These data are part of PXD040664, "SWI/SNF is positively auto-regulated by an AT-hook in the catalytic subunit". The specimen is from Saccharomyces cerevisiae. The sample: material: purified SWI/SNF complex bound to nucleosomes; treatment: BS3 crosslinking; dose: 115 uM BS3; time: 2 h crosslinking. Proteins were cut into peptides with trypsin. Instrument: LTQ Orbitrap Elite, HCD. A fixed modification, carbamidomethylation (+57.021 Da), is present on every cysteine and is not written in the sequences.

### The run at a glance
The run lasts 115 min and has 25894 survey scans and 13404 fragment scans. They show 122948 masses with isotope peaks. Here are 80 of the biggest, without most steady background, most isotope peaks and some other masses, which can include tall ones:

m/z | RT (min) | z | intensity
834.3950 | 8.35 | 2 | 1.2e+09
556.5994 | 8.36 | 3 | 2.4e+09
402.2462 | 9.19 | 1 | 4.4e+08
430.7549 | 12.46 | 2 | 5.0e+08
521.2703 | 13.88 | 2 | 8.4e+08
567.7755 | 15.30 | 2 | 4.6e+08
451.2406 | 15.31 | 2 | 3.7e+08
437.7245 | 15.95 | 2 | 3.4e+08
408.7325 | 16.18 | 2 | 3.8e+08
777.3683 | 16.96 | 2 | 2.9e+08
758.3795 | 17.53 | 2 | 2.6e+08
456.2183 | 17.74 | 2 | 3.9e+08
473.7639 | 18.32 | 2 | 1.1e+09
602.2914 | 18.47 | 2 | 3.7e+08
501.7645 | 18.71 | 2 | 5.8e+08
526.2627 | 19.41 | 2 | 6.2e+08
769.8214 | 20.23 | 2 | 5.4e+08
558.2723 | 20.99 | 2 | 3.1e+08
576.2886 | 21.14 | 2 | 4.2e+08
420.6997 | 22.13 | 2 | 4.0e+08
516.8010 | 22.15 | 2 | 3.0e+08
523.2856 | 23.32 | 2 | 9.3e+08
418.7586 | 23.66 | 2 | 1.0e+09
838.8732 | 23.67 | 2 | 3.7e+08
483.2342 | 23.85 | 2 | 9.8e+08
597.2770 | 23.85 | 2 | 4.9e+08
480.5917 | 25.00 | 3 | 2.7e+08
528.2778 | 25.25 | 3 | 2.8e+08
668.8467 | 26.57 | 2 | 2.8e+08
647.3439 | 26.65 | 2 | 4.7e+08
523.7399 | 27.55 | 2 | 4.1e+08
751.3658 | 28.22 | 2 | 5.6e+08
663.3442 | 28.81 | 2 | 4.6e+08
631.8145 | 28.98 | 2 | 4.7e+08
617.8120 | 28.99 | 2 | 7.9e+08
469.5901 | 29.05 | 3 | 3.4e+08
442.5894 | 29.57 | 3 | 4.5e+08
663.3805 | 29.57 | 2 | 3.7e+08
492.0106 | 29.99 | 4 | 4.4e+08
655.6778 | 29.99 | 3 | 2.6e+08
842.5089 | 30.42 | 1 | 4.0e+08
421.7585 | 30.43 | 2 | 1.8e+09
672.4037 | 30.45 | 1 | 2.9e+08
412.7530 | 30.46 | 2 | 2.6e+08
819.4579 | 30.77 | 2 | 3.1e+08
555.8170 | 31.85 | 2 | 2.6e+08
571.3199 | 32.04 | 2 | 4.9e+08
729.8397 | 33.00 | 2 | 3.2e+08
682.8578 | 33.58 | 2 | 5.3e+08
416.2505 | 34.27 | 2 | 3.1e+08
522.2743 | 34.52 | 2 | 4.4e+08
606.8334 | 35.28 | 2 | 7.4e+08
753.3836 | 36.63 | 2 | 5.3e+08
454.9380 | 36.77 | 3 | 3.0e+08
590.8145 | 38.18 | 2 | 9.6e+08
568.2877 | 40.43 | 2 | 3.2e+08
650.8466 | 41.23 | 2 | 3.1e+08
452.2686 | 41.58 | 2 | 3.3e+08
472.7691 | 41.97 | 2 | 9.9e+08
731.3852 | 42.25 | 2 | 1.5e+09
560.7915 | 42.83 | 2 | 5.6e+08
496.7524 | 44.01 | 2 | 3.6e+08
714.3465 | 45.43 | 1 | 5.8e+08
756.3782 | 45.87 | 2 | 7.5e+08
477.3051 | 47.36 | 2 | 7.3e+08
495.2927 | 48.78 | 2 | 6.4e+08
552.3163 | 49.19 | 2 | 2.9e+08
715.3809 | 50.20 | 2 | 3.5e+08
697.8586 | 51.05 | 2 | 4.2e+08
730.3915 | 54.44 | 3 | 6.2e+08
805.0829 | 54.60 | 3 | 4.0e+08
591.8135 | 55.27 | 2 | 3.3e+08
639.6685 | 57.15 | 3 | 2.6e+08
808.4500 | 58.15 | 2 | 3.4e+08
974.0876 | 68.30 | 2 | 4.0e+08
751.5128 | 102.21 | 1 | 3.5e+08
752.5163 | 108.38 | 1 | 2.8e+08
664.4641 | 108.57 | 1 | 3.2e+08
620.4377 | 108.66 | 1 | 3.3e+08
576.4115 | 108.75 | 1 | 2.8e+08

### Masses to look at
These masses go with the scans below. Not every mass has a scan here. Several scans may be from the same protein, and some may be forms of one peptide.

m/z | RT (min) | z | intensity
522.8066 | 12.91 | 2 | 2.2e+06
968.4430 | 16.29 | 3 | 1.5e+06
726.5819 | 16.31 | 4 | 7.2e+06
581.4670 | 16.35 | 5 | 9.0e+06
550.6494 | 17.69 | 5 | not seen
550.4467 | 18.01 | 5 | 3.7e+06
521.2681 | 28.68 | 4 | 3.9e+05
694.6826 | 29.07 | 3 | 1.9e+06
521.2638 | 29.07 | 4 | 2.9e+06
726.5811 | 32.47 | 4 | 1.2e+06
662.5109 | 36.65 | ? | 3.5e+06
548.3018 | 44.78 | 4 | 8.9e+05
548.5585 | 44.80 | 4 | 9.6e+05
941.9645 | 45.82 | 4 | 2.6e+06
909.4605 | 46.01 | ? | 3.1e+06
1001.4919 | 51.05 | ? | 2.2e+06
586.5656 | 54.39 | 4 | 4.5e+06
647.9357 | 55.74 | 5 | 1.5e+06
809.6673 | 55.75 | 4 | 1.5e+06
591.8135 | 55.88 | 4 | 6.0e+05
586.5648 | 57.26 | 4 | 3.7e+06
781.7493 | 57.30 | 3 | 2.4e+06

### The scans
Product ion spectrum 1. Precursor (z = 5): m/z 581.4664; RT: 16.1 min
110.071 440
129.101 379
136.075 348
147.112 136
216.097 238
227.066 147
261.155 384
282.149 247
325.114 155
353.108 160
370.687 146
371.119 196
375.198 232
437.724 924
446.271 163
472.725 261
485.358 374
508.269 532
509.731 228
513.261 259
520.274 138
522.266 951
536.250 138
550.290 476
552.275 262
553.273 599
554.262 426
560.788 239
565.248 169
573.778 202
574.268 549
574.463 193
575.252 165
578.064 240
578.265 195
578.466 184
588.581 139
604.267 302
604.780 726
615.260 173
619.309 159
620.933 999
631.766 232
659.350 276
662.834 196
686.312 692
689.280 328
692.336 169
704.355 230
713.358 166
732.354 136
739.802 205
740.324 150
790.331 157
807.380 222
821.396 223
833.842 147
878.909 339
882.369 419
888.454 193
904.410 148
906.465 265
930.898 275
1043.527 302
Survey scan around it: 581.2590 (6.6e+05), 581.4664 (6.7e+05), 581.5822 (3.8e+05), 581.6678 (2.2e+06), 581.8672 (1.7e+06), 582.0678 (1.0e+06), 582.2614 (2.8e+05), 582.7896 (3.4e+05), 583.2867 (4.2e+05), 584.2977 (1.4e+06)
Candidate: RKYDEITHPPSTTDDENGDKNDNGGK - very strong
Fragment ions:
- y18(3+), 620.933
- b8(2+), 522.266
- b18(3+), 686.312
- imm H, 110.071
- y17(2+), 882.369
- y3, 261.155
- y1-H2O, 129.101
- imm Y, 136.075
- b15(2+), 878.909
- y13(2+), 689.280
- y6, 604.267
- b8, 1043.527
- y18(2+), 930.898
- b7, 906.465
- b8-H2O(2+), 513.261
- b4(2+), 282.149
- prec-NH3(5+), 578.064
- y4, 375.198
- y12(2+), 631.766
- b12-H2O(2+), 704.355
- y10(2+), 509.731
- b14(2+), 821.396
- y14(2+), 739.802
- b11(2+), 662.834
- prec-NH3(5+) isotope, 578.265
- b7-H2O, 888.454
- prec-NH3(5+) 2nd isotope, 578.466
- y11-H2O(2+), 565.248
- b5, 692.336
- b12(2+), 713.358
- y15(2+), 790.331
- y9, 904.410
- y16(2+), 833.842
- y17(3+), 588.581
- y1, 147.112

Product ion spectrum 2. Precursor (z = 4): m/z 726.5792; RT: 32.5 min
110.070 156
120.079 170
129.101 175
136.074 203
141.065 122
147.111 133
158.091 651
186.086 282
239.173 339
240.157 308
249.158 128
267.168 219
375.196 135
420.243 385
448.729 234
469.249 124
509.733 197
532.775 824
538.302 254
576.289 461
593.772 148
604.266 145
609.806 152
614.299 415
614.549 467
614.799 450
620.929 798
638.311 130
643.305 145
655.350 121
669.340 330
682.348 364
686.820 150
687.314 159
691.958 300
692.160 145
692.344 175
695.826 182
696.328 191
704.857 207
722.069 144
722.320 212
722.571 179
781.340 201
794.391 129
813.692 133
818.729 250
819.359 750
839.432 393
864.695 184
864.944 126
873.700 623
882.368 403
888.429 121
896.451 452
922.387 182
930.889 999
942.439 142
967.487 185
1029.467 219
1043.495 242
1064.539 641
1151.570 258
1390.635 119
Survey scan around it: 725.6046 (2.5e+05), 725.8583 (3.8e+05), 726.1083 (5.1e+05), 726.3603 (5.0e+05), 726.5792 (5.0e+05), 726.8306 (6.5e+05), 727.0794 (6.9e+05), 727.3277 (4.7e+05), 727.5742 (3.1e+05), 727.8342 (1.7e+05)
The same neutral mass as scan 1, at another charge, but 16 min later. Shared peaks include that scan's b5, y1, y4, y6, y10(2+), y17(2+), y18(2+) and y18(3+).
Candidate: RKYDEITHPPSTTDDENGDKNDNGGK - strong
Fragment ions:
- y18(2+), 930.889
- y18(3+), 620.929
- y23(3+), 819.359
- y24(3+), 873.700
- y17(2+), 882.368
- prec-NH3(4+), 722.320
- b12-NH3(2+), 704.857
- imm Y, 136.074
- y10(2+), 509.733
- y18-NH3(2+), 922.387
- prec-NH3(4+) isotope, 722.571
- b5, 692.344
- y1-H2O, 129.101
- imm H, 110.070
- y6, 604.266
- prec-H2O(4+), 722.069
- y4, 375.196
- y1, 147.111

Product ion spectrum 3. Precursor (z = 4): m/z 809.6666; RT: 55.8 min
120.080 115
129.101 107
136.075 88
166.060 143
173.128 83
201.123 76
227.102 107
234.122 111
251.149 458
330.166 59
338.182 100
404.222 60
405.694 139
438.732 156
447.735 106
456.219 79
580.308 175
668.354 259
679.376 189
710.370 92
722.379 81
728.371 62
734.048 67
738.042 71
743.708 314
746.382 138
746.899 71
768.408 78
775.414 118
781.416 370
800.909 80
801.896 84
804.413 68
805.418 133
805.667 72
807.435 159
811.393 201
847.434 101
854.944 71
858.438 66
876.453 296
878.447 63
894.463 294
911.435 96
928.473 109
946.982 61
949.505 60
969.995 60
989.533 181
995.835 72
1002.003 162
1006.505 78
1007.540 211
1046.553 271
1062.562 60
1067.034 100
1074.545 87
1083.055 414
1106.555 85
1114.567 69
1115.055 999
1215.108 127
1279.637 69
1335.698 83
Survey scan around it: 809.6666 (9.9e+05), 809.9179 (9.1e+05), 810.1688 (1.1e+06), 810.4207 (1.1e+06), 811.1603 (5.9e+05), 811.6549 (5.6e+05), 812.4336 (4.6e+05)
Candidate: IHSIEVQSLPEFFTN[+0.9840]RIPSKTPEVYM[+15.9949]R - very strong
Fragment ions:
- y18(2+), 1115.055
- b2, 251.149
- y18-CH4SO(2+), 1083.055
- y18(3+), 743.708
- b8-H2O, 876.453
- b8, 894.463
- b18-H2O(2+), 1046.553
- b9, 1007.540
- b6, 679.376
- b9-H2O, 989.533
- b5, 580.308
- y16(2+), 1002.003
- b7, 807.435
- b8-H2O(2+), 438.732
- y6(2+), 405.694
- y6-CH4SO, 746.382
- prec-NH3(4+), 805.418
- y20(2+), 1215.108
- imm F, 120.080
- y15(2+), 928.473
- PE internal, 227.102
- b8(2+), 447.735
- y7-CH4SO, 847.434
- b3, 338.182
- y7, 911.435
- imm Y, 136.075
- SI-CO internal, 173.128
- y7(2+), 456.219
- SI internal, 201.123
- y25(3+), 995.835
- prec-NH3(4+) isotope, 805.667
- y14(2+), 854.944
- y12(2+), 746.899
- y13(2+), 804.413
- b7(2+), 404.222
- y9-CH4SO, 1062.562
- SIE internal, 330.166

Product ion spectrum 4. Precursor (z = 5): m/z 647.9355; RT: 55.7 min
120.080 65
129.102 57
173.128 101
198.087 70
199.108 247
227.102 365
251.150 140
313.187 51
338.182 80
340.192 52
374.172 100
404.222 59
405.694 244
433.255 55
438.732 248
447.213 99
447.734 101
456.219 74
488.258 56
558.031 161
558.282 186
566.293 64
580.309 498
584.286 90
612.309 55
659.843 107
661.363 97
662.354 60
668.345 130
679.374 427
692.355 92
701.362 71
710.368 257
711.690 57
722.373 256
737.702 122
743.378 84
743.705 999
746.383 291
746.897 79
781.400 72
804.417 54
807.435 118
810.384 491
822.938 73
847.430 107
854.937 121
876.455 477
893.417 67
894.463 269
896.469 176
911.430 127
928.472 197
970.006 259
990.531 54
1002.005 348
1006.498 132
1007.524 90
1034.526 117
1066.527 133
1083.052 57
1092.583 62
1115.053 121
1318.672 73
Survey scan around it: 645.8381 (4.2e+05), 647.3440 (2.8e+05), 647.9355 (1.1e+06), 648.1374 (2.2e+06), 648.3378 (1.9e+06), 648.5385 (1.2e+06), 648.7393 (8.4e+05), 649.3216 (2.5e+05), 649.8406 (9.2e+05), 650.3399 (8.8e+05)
The same neutral mass as scan 3, at another charge and at about the same time. Recurring here: scan 3's y7(2+), y12(2+), y13(2+), y14(2+), y15(2+), y16(2+), y18(2+) and y18(3+).
Candidate: IHSIEVQSLPEFFTN[+0.9840]RIPSKTPEVYM[+15.9949]R - very strong
Fragment ions:
- y18(3+), 743.705
- b5, 580.309
- y6, 810.384
- b8-H2O, 876.455
- b6, 679.374
- PE internal, 227.102
- y16(2+), 1002.005
- y6-CH4SO, 746.383
- b8, 894.463
- y16-CH4SO(2+), 970.006
- b8-H2O(2+), 438.732
- TP internal, 199.108
- y6(2+), 405.694
- y15(2+), 928.472
- y15-CH4SO(2+), 896.469
- b2, 251.150
- y17(2+), 1066.527
- y16(3+), 668.345
- y7, 911.430
- y14(2+), 854.937
- y18(2+), 1115.053
- b7, 807.435
- y17-CH4SO(2+), 1034.526
- y7-CH4SO, 847.430
- y11-H2O(2+), 659.843
- b8(2+), 447.734
- PEF internal, 374.172
- y7-H2O(2+), 447.213
- b6-H2O, 661.363
- y4, 584.286
- b3, 338.182
- y12(2+), 746.897
- y7(2+), 456.219
- y14-CH4SO(2+), 822.938
- y11-H2O, 1318.672
- y19(3+), 781.400
- y7-H2O, 893.417
- imm F, 120.080
- b7(2+), 404.222
- y18-CH4SO(2+), 1083.052
- y10(2+), 612.309
- b4-H2O, 433.255
- b9-NH3, 990.531
- y13(2+), 804.417
- b6(2+), 340.192
- PSK internal, 313.187

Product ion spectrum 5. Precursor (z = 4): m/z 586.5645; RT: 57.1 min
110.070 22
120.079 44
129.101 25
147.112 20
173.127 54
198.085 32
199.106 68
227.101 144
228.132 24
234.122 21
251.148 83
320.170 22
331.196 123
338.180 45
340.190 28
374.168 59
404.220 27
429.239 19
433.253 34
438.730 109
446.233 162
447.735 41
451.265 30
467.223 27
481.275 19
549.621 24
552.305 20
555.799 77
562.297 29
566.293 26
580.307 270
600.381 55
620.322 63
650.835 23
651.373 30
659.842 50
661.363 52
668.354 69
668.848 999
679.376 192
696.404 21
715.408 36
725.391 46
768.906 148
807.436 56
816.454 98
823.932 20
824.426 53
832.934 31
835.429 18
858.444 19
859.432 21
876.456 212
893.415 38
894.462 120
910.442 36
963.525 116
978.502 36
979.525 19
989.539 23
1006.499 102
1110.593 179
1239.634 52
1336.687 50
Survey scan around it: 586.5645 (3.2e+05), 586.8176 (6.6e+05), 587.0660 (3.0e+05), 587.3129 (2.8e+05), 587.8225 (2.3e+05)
Against scan 3, this peptide measures about 892.41 Da lighter. Recurring here: that scan's b2, b3, b5, b6, b7, b7(2+), b8 and b8(2+). Moved by the same mass, divided by the ion's charge: scan 3's y16(2+) to 555.799 (y9(2+) here), y18(2+) to 668.848 (y11(2+) here), y18(3+) to 446.233 (y11(3+) here), y20(2+) to 768.906 (y13(2+) here).
Candidate: IHSIEVQSLPEFFTN[+0.9840]RIPSK - very strong
Fragment ions:
- y11(2+), 668.848
- b5, 580.307
- b8-H2O, 876.456
- b6, 679.376
- y9, 1110.593
- y11(3+), 446.233
- y13(2+), 768.906
- PE internal, 227.101
- y3, 331.196
- b8, 894.462
- y8, 963.525
- b8-H2O(2+), 438.730
- y7, 816.454
- b2, 251.148
- y9(2+), 555.799
- PE-CO internal, 199.106
- y10(2+), 620.322
- PEF internal, 374.168
- b7, 807.436
- y5, 600.381
- y14-NH3(2+), 824.426
- y10, 1239.634
- b6-H2O, 661.363
- y11, 1336.687
- y11-H2O(2+), 659.842
- y12(2+), 725.391
- b3, 338.180
- imm F, 120.079
- b8(2+), 447.735
- y6, 715.408
- b4-H2O, 433.253
- y14(2+), 832.934
- b4, 451.265
- b5-H2O, 562.297
- b6(2+), 340.190
- b7(2+), 404.220
- HSIE internal, 467.223
- y1-H2O, 129.101
- VQ internal, 228.132
- b9-H2O, 989.539
- b3-H2O, 320.170
- imm H, 110.070
- y14-H2O(2+), 823.932
- y1, 147.112

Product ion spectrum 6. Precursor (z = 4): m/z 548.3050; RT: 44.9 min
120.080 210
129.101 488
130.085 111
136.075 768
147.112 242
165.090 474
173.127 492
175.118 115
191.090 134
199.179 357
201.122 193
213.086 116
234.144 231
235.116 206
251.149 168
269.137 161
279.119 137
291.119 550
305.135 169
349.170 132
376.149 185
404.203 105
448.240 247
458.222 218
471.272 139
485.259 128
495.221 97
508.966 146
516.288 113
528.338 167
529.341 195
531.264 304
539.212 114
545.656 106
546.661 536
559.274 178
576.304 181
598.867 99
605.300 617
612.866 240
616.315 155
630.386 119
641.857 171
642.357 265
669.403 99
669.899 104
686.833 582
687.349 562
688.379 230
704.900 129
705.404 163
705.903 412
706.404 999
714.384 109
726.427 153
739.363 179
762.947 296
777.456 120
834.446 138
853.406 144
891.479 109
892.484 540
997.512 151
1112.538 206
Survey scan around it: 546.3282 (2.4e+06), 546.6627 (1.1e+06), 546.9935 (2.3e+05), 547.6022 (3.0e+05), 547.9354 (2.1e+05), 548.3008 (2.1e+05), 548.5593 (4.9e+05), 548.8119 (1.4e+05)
Candidate: LHKFLTKWGLINYQVDSK - very strong
Fragment ions:
- imm Y, 136.075
- y1-H2O, 129.101
- y4, 448.240
- y1, 147.112
- b10(2+), 612.866
- y2, 234.144
- imm F, 120.080
- y5, 576.304
- y6, 739.363
- y5-NH3, 559.274
- b2, 251.149
- b12(2+), 726.427
- y7, 853.406
- y3, 349.170
- y1-NH3, 130.085
- b11(2+) isotope, 669.899
- b11(2+), 669.403

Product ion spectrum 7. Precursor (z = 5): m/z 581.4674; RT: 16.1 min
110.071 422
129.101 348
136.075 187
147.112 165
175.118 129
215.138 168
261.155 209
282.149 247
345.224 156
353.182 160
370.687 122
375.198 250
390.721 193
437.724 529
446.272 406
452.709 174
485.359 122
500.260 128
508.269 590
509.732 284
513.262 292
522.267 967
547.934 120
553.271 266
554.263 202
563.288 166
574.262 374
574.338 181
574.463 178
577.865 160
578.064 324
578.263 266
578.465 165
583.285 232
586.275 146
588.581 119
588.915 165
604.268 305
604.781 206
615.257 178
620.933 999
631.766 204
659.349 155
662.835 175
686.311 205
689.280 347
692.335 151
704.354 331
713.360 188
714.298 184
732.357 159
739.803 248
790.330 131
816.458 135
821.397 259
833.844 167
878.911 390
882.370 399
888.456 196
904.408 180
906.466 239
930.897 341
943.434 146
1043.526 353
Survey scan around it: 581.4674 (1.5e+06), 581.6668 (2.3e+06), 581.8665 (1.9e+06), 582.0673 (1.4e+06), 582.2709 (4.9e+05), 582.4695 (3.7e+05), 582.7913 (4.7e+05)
The same precursor as scan 1 and at about the same time. The peaks in common include scan 1's y13(2+), y14(2+), y15(2+), y16(2+), y17(2+), y17(3+), y18(2+) and y18(3+).
Candidate: RKYDEITHPPSTTDDENGDKNDNGGK - very strong
Fragment ions:
- y18(3+), 620.933
- b8(2+), 522.267
- imm H, 110.071
- y17(2+), 882.370
- b15(2+), 878.911
- b8, 1043.526
- y1-H2O, 129.101
- y13(2+), 689.280
- y18(2+), 930.897
- b12-H2O(2+), 704.354
- prec-NH3(5+), 578.064
- y6, 604.268
- b8-H2O(2+), 513.262
- y10(2+), 509.732
- prec-NH3(5+) isotope, 578.263
- b14(2+), 821.397
- y4, 375.198
- y14(2+), 739.803
- b4(2+), 282.149
- b7, 906.466
- y3, 261.155
- b18(3+), 686.311
- y12(2+), 631.766
- b7-H2O, 888.456
- b12(2+), 713.360
- imm Y, 136.075
- y9, 904.408
- b11(2+), 662.835
- y9(2+), 452.709
- IT internal, 215.138
- y16(2+), 833.844
- b4, 563.288
- y17(3+) isotope, 588.915
- y1, 147.112
- prec-NH3(5+) 2nd isotope, 578.465
- prec-H2O(5+), 577.865
- y7, 732.357
- b5, 692.335
- b16(2+), 943.434
- b15(3+), 586.275
- y15(2+), 790.330
- b14(3+), 547.934
- y17(3+), 588.581

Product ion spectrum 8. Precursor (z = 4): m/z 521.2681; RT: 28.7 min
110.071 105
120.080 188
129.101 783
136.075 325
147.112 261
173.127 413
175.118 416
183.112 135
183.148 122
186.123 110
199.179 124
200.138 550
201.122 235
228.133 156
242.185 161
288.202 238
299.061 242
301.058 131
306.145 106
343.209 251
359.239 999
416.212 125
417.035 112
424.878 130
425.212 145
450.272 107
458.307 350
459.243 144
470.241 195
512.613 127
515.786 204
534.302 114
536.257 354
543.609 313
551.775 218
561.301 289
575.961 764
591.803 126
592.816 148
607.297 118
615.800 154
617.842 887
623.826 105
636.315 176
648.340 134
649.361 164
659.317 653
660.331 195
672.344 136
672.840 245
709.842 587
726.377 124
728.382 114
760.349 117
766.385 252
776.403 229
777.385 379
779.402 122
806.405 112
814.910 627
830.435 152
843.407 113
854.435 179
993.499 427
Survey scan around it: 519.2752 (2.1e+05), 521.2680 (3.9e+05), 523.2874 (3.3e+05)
Candidate: NIEPPLTSQYSTRHDAPR - very strong
Fragment ions:
- y15(3+), 575.961
- y11(2+), 659.317
- y14(2+), 814.910
- y12(2+), 709.842
- a2, 200.138
- y1, 175.118
- imm Y, 136.075
- y14(3+), 543.609
- y13(2+), 766.385
- y3, 343.209
- y9(2+), 551.775
- y8(2+), 470.241
- y15-H2O(2+), 854.435
- b2, 228.133
- y10(2+), 615.800
- imm H, 110.071

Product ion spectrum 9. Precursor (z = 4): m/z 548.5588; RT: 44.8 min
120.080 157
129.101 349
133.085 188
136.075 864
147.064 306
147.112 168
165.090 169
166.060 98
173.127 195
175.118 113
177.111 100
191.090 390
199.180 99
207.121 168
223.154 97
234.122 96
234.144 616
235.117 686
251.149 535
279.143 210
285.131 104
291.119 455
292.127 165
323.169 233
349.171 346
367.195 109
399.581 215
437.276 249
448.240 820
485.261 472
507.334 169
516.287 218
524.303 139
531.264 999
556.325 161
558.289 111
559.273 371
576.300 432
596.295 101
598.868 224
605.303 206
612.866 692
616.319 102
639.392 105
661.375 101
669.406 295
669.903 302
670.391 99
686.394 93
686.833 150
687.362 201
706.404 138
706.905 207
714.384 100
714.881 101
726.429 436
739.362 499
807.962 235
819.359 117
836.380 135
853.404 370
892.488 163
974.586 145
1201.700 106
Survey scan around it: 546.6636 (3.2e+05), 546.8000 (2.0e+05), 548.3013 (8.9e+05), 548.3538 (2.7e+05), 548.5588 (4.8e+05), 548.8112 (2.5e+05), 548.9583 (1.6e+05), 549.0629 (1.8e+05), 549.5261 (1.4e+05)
Candidate: LHKFLTKWGLINYQVDSK as its M+1 isotope - very strong
Fragment ions:
- imm Y, 136.075
- y4, 448.240
- b10(2+), 612.866
- y2, 234.144
- b2, 251.149
- y6, 739.362
- b12(2+), 726.429
- y5, 576.300
- y5-NH3, 559.273
- y7, 853.404
- y1-H2O, 129.101
- y3, 349.171
- b11(2+) isotope, 669.903
- b11(2+), 669.406
- b13(2+), 807.962
- y1, 147.112
- YQ internal, 292.127
- b9(2+), 556.325
- imm F, 120.080
- y7-NH3, 836.380
- y5-H2O, 558.289
- b5, 639.392
- a2, 223.154

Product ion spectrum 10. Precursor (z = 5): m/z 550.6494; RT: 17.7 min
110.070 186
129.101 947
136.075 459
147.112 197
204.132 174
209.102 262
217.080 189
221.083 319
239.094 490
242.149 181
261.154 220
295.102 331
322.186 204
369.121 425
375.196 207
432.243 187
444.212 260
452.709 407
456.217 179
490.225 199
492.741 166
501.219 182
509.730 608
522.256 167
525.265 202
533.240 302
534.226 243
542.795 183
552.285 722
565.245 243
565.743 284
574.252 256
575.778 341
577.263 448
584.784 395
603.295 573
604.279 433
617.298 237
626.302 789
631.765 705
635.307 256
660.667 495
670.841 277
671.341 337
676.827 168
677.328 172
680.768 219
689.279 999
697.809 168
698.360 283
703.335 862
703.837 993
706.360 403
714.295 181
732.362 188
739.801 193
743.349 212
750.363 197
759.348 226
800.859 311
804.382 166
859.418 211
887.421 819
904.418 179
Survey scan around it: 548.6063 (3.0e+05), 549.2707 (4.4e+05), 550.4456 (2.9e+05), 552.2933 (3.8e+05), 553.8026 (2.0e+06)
Candidate: KYDEITHPPSTTDDENGDKNDNGGK as its M+2 isotope - very strong
Fragment ions:
- y13(2+), 689.279
- y1-H2O, 129.101
- b7, 887.421
- b11-H2O(2+), 626.302
- y12(2+), 631.765
- y10(2+), 509.730
- imm Y, 136.075
- b15(3+), 577.263
- y9(2+), 452.709
- b10(2+), 584.784
- b10-H2O(2+), 575.778
- b14(2+), 800.859
- y11-NH3(2+), 565.743
- b7(2+), 444.212
- b11(2+), 635.307
- y11(2+), 574.252
- y11-H2O(2+), 565.245
- y3, 261.154
- y13-NH3(2+), 680.768
- b13(2+), 743.349
- y4, 375.196
- y5, 490.225
- b6, 750.363
- y1, 147.112
- y14(2+), 739.801
- TD internal, 217.080
- y7, 732.362
- imm H, 110.070
- y10-NH3(2+), 501.219
- y9, 904.418
- y2, 204.132
- b12-NH3(2+), 677.328
- b12-H2O(2+), 676.827
- b8(2+), 492.741

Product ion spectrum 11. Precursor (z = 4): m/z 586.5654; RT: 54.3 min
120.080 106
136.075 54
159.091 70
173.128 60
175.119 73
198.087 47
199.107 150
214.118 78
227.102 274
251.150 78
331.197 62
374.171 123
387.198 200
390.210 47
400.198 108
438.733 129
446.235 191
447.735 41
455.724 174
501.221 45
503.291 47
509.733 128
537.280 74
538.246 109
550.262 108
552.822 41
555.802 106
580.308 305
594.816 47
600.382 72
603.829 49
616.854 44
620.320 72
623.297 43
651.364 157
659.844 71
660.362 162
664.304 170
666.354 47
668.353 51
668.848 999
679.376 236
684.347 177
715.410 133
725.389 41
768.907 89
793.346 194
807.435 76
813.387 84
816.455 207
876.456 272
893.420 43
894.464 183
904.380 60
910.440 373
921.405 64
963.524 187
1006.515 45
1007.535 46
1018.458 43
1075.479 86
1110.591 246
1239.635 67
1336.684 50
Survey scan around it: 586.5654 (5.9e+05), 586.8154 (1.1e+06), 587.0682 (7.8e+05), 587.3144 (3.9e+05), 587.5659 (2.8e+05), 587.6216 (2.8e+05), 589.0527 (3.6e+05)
Same precursor as scan 5, but 3 min earlier. Recurring here: that scan's y9(2+), y10, y10(2+), y11, y11(2+), y11(3+), y12(2+) and y13(2+).
Candidate: IHSIEVQSLPEFFTN[+0.9840]RIPSK - very strong
Fragment ions:
- y11(2+), 668.848
- b5, 580.308
- PE internal, 227.102
- b8-H2O, 876.456
- y9, 1110.591
- b6, 679.376
- y7, 816.455
- y11(3+), 446.235
- y8, 963.524
- b8, 894.464
- PE-CO internal, 199.107
- y6, 715.410
- b8-H2O(2+), 438.733
- PEF internal, 374.171
- imm F, 120.080
- y9(2+), 555.802
- y13(2+), 768.907
- b2, 251.150
- b7, 807.435
- y10(2+), 620.320
- y5, 600.382
- y11-H2O(2+), 659.844
- y10, 1239.635
- y3, 331.197
- y11, 1336.684
- b8(2+), 447.735
- y12(2+), 725.389

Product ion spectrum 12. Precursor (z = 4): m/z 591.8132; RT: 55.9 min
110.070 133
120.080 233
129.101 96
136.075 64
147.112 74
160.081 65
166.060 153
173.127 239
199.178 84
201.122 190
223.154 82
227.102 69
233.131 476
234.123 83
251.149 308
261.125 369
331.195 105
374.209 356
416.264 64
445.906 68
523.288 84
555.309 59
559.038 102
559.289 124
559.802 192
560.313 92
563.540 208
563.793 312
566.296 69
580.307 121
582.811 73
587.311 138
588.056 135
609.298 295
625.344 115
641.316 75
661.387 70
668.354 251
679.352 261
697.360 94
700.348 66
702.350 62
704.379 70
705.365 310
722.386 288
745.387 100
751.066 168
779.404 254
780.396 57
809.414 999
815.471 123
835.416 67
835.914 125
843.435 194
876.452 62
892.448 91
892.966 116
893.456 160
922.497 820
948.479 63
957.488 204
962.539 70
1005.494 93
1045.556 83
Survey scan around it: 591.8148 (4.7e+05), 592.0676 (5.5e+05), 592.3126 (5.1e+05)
Candidate: unidentified

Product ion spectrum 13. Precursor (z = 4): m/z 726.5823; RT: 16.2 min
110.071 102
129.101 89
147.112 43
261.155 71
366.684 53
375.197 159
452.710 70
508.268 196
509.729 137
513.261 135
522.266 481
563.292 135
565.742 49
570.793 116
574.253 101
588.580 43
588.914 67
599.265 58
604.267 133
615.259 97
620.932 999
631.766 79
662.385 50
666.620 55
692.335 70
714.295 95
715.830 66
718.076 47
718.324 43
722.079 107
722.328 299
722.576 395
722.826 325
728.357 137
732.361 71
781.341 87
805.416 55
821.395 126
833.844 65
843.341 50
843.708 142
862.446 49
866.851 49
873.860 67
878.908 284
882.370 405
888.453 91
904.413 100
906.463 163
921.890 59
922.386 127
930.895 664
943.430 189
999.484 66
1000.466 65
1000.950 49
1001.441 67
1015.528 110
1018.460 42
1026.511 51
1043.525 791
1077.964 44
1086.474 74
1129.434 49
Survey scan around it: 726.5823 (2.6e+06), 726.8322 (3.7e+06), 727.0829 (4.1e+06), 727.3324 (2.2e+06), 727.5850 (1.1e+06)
Same neutral mass as scan 7, in a different charge state and at about the same time. Shared peaks include scan 7's y9(2+), y10(2+), y12(2+), y16(2+), y17(2+), y17(3+), y18(2+) and y18(3+).
Candidate: RKYDEITHPPSTTDDENGDKNDNGGK - very strong
Fragment ions:
- y18(3+), 620.932
- b8, 1043.525
- y18(2+), 930.895
- b8(2+), 522.266
- y17(2+), 882.370
- prec-NH3(4+) isotope, 722.576
- prec-NH3(4+) 2nd isotope, 722.826
- prec-NH3(4+), 722.328
- b15(2+), 878.908
- b16(2+), 943.430
- b7, 906.463
- y4, 375.197
- b22(3+), 843.708
- y10(2+), 509.729
- b8-H2O(2+), 513.261
- b4, 563.292
- y6, 604.267
- y18-NH3(2+), 922.386
- b14(2+), 821.395
- b9(2+), 570.793
- a8, 1015.528
- prec-H2O(4+), 722.079
- imm H, 110.071
- y11(2+), 574.253
- y9, 904.413
- b7-H2O, 888.453
- y1-H2O, 129.101
- y12(2+), 631.766
- b19(2+), 1086.474
- y7, 732.361
- y3, 261.155
- b5, 692.335
- y9(2+), 452.710
- y17-NH3(2+), 873.860
- y17(3+) isotope, 588.914
- y16(2+), 833.844
- y18-H2O(2+), 921.890
- PPSTTD internal, 599.265
- b6, 805.416
- y19(3+), 666.620
- y7(2+), 366.684
- y11-NH3(2+), 565.742
- b19-NH3(2+), 1077.964
- y1, 147.112
- y17(3+), 588.580
- y10, 1018.460

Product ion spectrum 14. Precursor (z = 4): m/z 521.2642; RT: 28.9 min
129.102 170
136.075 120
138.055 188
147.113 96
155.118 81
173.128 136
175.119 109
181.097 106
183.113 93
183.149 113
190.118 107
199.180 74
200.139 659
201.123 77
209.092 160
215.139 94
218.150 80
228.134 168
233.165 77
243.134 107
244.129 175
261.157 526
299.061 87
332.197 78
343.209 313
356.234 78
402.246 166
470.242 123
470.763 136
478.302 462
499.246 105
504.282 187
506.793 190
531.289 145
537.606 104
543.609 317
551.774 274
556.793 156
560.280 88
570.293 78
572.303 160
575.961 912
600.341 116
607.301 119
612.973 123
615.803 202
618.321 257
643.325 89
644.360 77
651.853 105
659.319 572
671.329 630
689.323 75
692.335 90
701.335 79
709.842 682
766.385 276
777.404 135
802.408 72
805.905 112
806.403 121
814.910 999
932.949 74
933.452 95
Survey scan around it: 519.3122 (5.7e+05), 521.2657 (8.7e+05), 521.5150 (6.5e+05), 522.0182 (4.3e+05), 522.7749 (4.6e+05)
The same precursor as scan 8 and at about the same time. Shared peaks include scan 8's y9(2+), y10(2+), y11(2+), y12(2+), y13(2+), y14(2+), y14(3+) and y15(3+).
Candidate: NIEPPLTSQYSTRHDAPR - very strong
Fragment ions:
- y14(2+), 814.910
- y15(3+), 575.961
- y12(2+), 709.842
- a2, 200.139
- y11(2+), 659.319
- y14(3+), 543.609
- y3, 343.209
- y13(2+), 766.385
- y9(2+), 551.774
- y10(2+), 615.803
- b2, 228.134
- y8(2+), 470.242
- y14-NH3(2+), 806.403
- imm Y, 136.075
- y14-H2O(2+), 805.905
- y1, 175.119
- IE internal, 243.134
- LT internal, 215.139
- y12-NH3(2+), 701.335

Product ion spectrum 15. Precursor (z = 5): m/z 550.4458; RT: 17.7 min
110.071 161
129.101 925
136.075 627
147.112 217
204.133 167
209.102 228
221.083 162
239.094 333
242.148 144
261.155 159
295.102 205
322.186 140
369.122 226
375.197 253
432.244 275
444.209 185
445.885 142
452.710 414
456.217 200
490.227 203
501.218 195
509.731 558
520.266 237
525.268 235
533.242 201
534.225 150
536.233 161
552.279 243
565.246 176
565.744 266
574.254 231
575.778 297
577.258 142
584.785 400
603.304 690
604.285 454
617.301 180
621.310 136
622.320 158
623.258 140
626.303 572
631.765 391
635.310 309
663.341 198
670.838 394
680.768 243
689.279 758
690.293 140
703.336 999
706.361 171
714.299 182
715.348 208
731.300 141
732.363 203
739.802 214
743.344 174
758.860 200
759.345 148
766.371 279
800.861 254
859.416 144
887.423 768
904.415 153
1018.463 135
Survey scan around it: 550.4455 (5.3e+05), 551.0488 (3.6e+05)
Candidate: KYDEITHPPSTTDDENGDKNDNGGK as its M+1 isotope - very strong
Fragment ions:
- y1-H2O, 129.101
- b7, 887.423
- y13(2+), 689.279
- imm Y, 136.075
- b11-H2O(2+), 626.303
- y10(2+), 509.731
- y9(2+), 452.710
- b10(2+), 584.785
- y12(2+), 631.765
- b11(2+), 635.310
- b10-H2O(2+), 575.778
- y11-NH3(2+), 565.744
- b14(2+), 800.861
- y4, 375.197
- y13-NH3(2+), 680.768
- y11(2+), 574.254
- y1, 147.112
- y14(2+), 739.802
- y7-NH3, 715.348
- y7, 732.363
- y5, 490.227
- y10-NH3(2+), 501.218
- b7(2+), 444.209
- y11-H2O(2+), 565.246
- b13(2+), 743.344
- y2, 204.133
- imm H, 110.071
- b4, 536.233
- y3, 261.155
- y9, 904.415
- b15(3+), 577.258
- y14-NH3(2+), 731.300
- y12-NH3(2+), 623.258
- y10, 1018.463

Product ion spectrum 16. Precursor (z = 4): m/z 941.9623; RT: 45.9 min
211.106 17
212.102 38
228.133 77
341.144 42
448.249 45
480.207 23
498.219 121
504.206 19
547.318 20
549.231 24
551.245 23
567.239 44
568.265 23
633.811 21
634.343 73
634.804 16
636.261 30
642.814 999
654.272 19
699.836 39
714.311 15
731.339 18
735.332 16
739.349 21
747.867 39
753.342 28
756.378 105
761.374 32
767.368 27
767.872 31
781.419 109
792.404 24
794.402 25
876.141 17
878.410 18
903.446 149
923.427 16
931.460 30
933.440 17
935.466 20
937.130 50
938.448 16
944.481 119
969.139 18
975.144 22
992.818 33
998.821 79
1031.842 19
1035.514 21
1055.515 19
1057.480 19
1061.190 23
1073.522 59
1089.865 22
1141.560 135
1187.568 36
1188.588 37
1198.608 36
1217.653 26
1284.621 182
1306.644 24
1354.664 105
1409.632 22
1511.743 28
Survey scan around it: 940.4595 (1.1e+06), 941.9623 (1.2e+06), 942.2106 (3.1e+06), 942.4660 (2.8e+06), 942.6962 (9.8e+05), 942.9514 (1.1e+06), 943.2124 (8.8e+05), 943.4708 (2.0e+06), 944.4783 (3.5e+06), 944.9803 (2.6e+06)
Candidate: TPEVYM[+15.9949]R[+14.0157]YRNFM[+15.9949]VNSYRLNPNEYFSVTTAR - very weak; else TPEVYM[+15.9949]RYRNFM[+15.9949]VNSYR[+14.0157]LNPNEYFSVTTAR - very weak; else TPEVYM[+15.9949]RYR[+14.0157]NFM[+15.9949]VNSYRLNPNEYFSVTTAR - very weak
Localization is not certain.
Fragment ions under the best match:
- y11(2+), 642.814
- y11, 1284.621
- y8, 944.481
- y7, 781.419
- y13(2+), 756.378
- LN internal, 228.133
- y9, 1073.522
- y4, 448.249
- PNE internal, 341.144
- y12(2+), 699.836
- y13-NH3(2+), 747.867
- NP internal, 212.102
- y10, 1187.568
- y13, 1511.743
- y11-H2O(2+), 633.811
- y5, 547.318
- PNEY internal, 504.206
- y9-H2O, 1055.515

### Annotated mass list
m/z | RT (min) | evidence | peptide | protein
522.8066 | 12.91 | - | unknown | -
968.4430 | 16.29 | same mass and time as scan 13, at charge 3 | RKYDEITHPPSTTDDENGDKNDNGGK | SWI3
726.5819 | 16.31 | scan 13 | RKYDEITHPPSTTDDENGDKNDNGGK | SWI3
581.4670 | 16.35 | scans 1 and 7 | RKYDEITHPPSTTDDENGDKNDNGGK | SWI3
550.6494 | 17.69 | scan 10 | KYDEITHPPSTTDDENGDKNDNGGK as its M+2 isotope | SWI3
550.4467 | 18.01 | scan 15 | KYDEITHPPSTTDDENGDKNDNGGK as its M+1 isotope | SWI3
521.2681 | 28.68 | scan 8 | NIEPPLTSQYSTRHDAPR | SWI3
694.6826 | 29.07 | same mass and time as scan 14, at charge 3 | NIEPPLTSQYSTRHDAPR | SWI3
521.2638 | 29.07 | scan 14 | NIEPPLTSQYSTRHDAPR | SWI3
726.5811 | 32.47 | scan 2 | RKYDEITHPPSTTDDENGDKNDNGGK | SWI3
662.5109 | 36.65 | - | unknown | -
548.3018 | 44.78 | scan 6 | LHKFLTKWGLINYQVDSK | SWI3
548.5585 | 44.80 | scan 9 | LHKFLTKWGLINYQVDSK as its M+1 isotope | SWI3
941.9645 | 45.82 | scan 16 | TPEVYM[+15.9949]R[+14.0157]YRNFM[+15.9949]VNSYRLNPNEYFSVTTAR (site uncertain) | SWI3
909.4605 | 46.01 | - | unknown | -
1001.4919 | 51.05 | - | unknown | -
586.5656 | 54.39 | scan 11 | IHSIEVQSLPEFFTN[+0.9840]RIPSK | SWI3
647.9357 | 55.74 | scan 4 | IHSIEVQSLPEFFTN[+0.9840]RIPSKTPEVYM[+15.9949]R | SWI3
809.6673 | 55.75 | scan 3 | IHSIEVQSLPEFFTN[+0.9840]RIPSKTPEVYM[+15.9949]R | SWI3
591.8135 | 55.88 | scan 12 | unknown | -
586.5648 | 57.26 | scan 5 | IHSIEVQSLPEFFTN[+0.9840]RIPSK | SWI3
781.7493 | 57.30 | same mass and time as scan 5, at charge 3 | IHSIEVQSLPEFFTN[+0.9840]RIPSK | SWI3

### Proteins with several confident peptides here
- Scans 1, 2, 3, 4, 5, 6, 7, 8, 9, 10, 11, 13, 14, 15 and 16: 7 peptides of SWI/SNF complex subunit SWI3 (SWI3, P32591). These scans cover residues 319-368, 381-398, 403-420 and 462-487 of its 825 residues.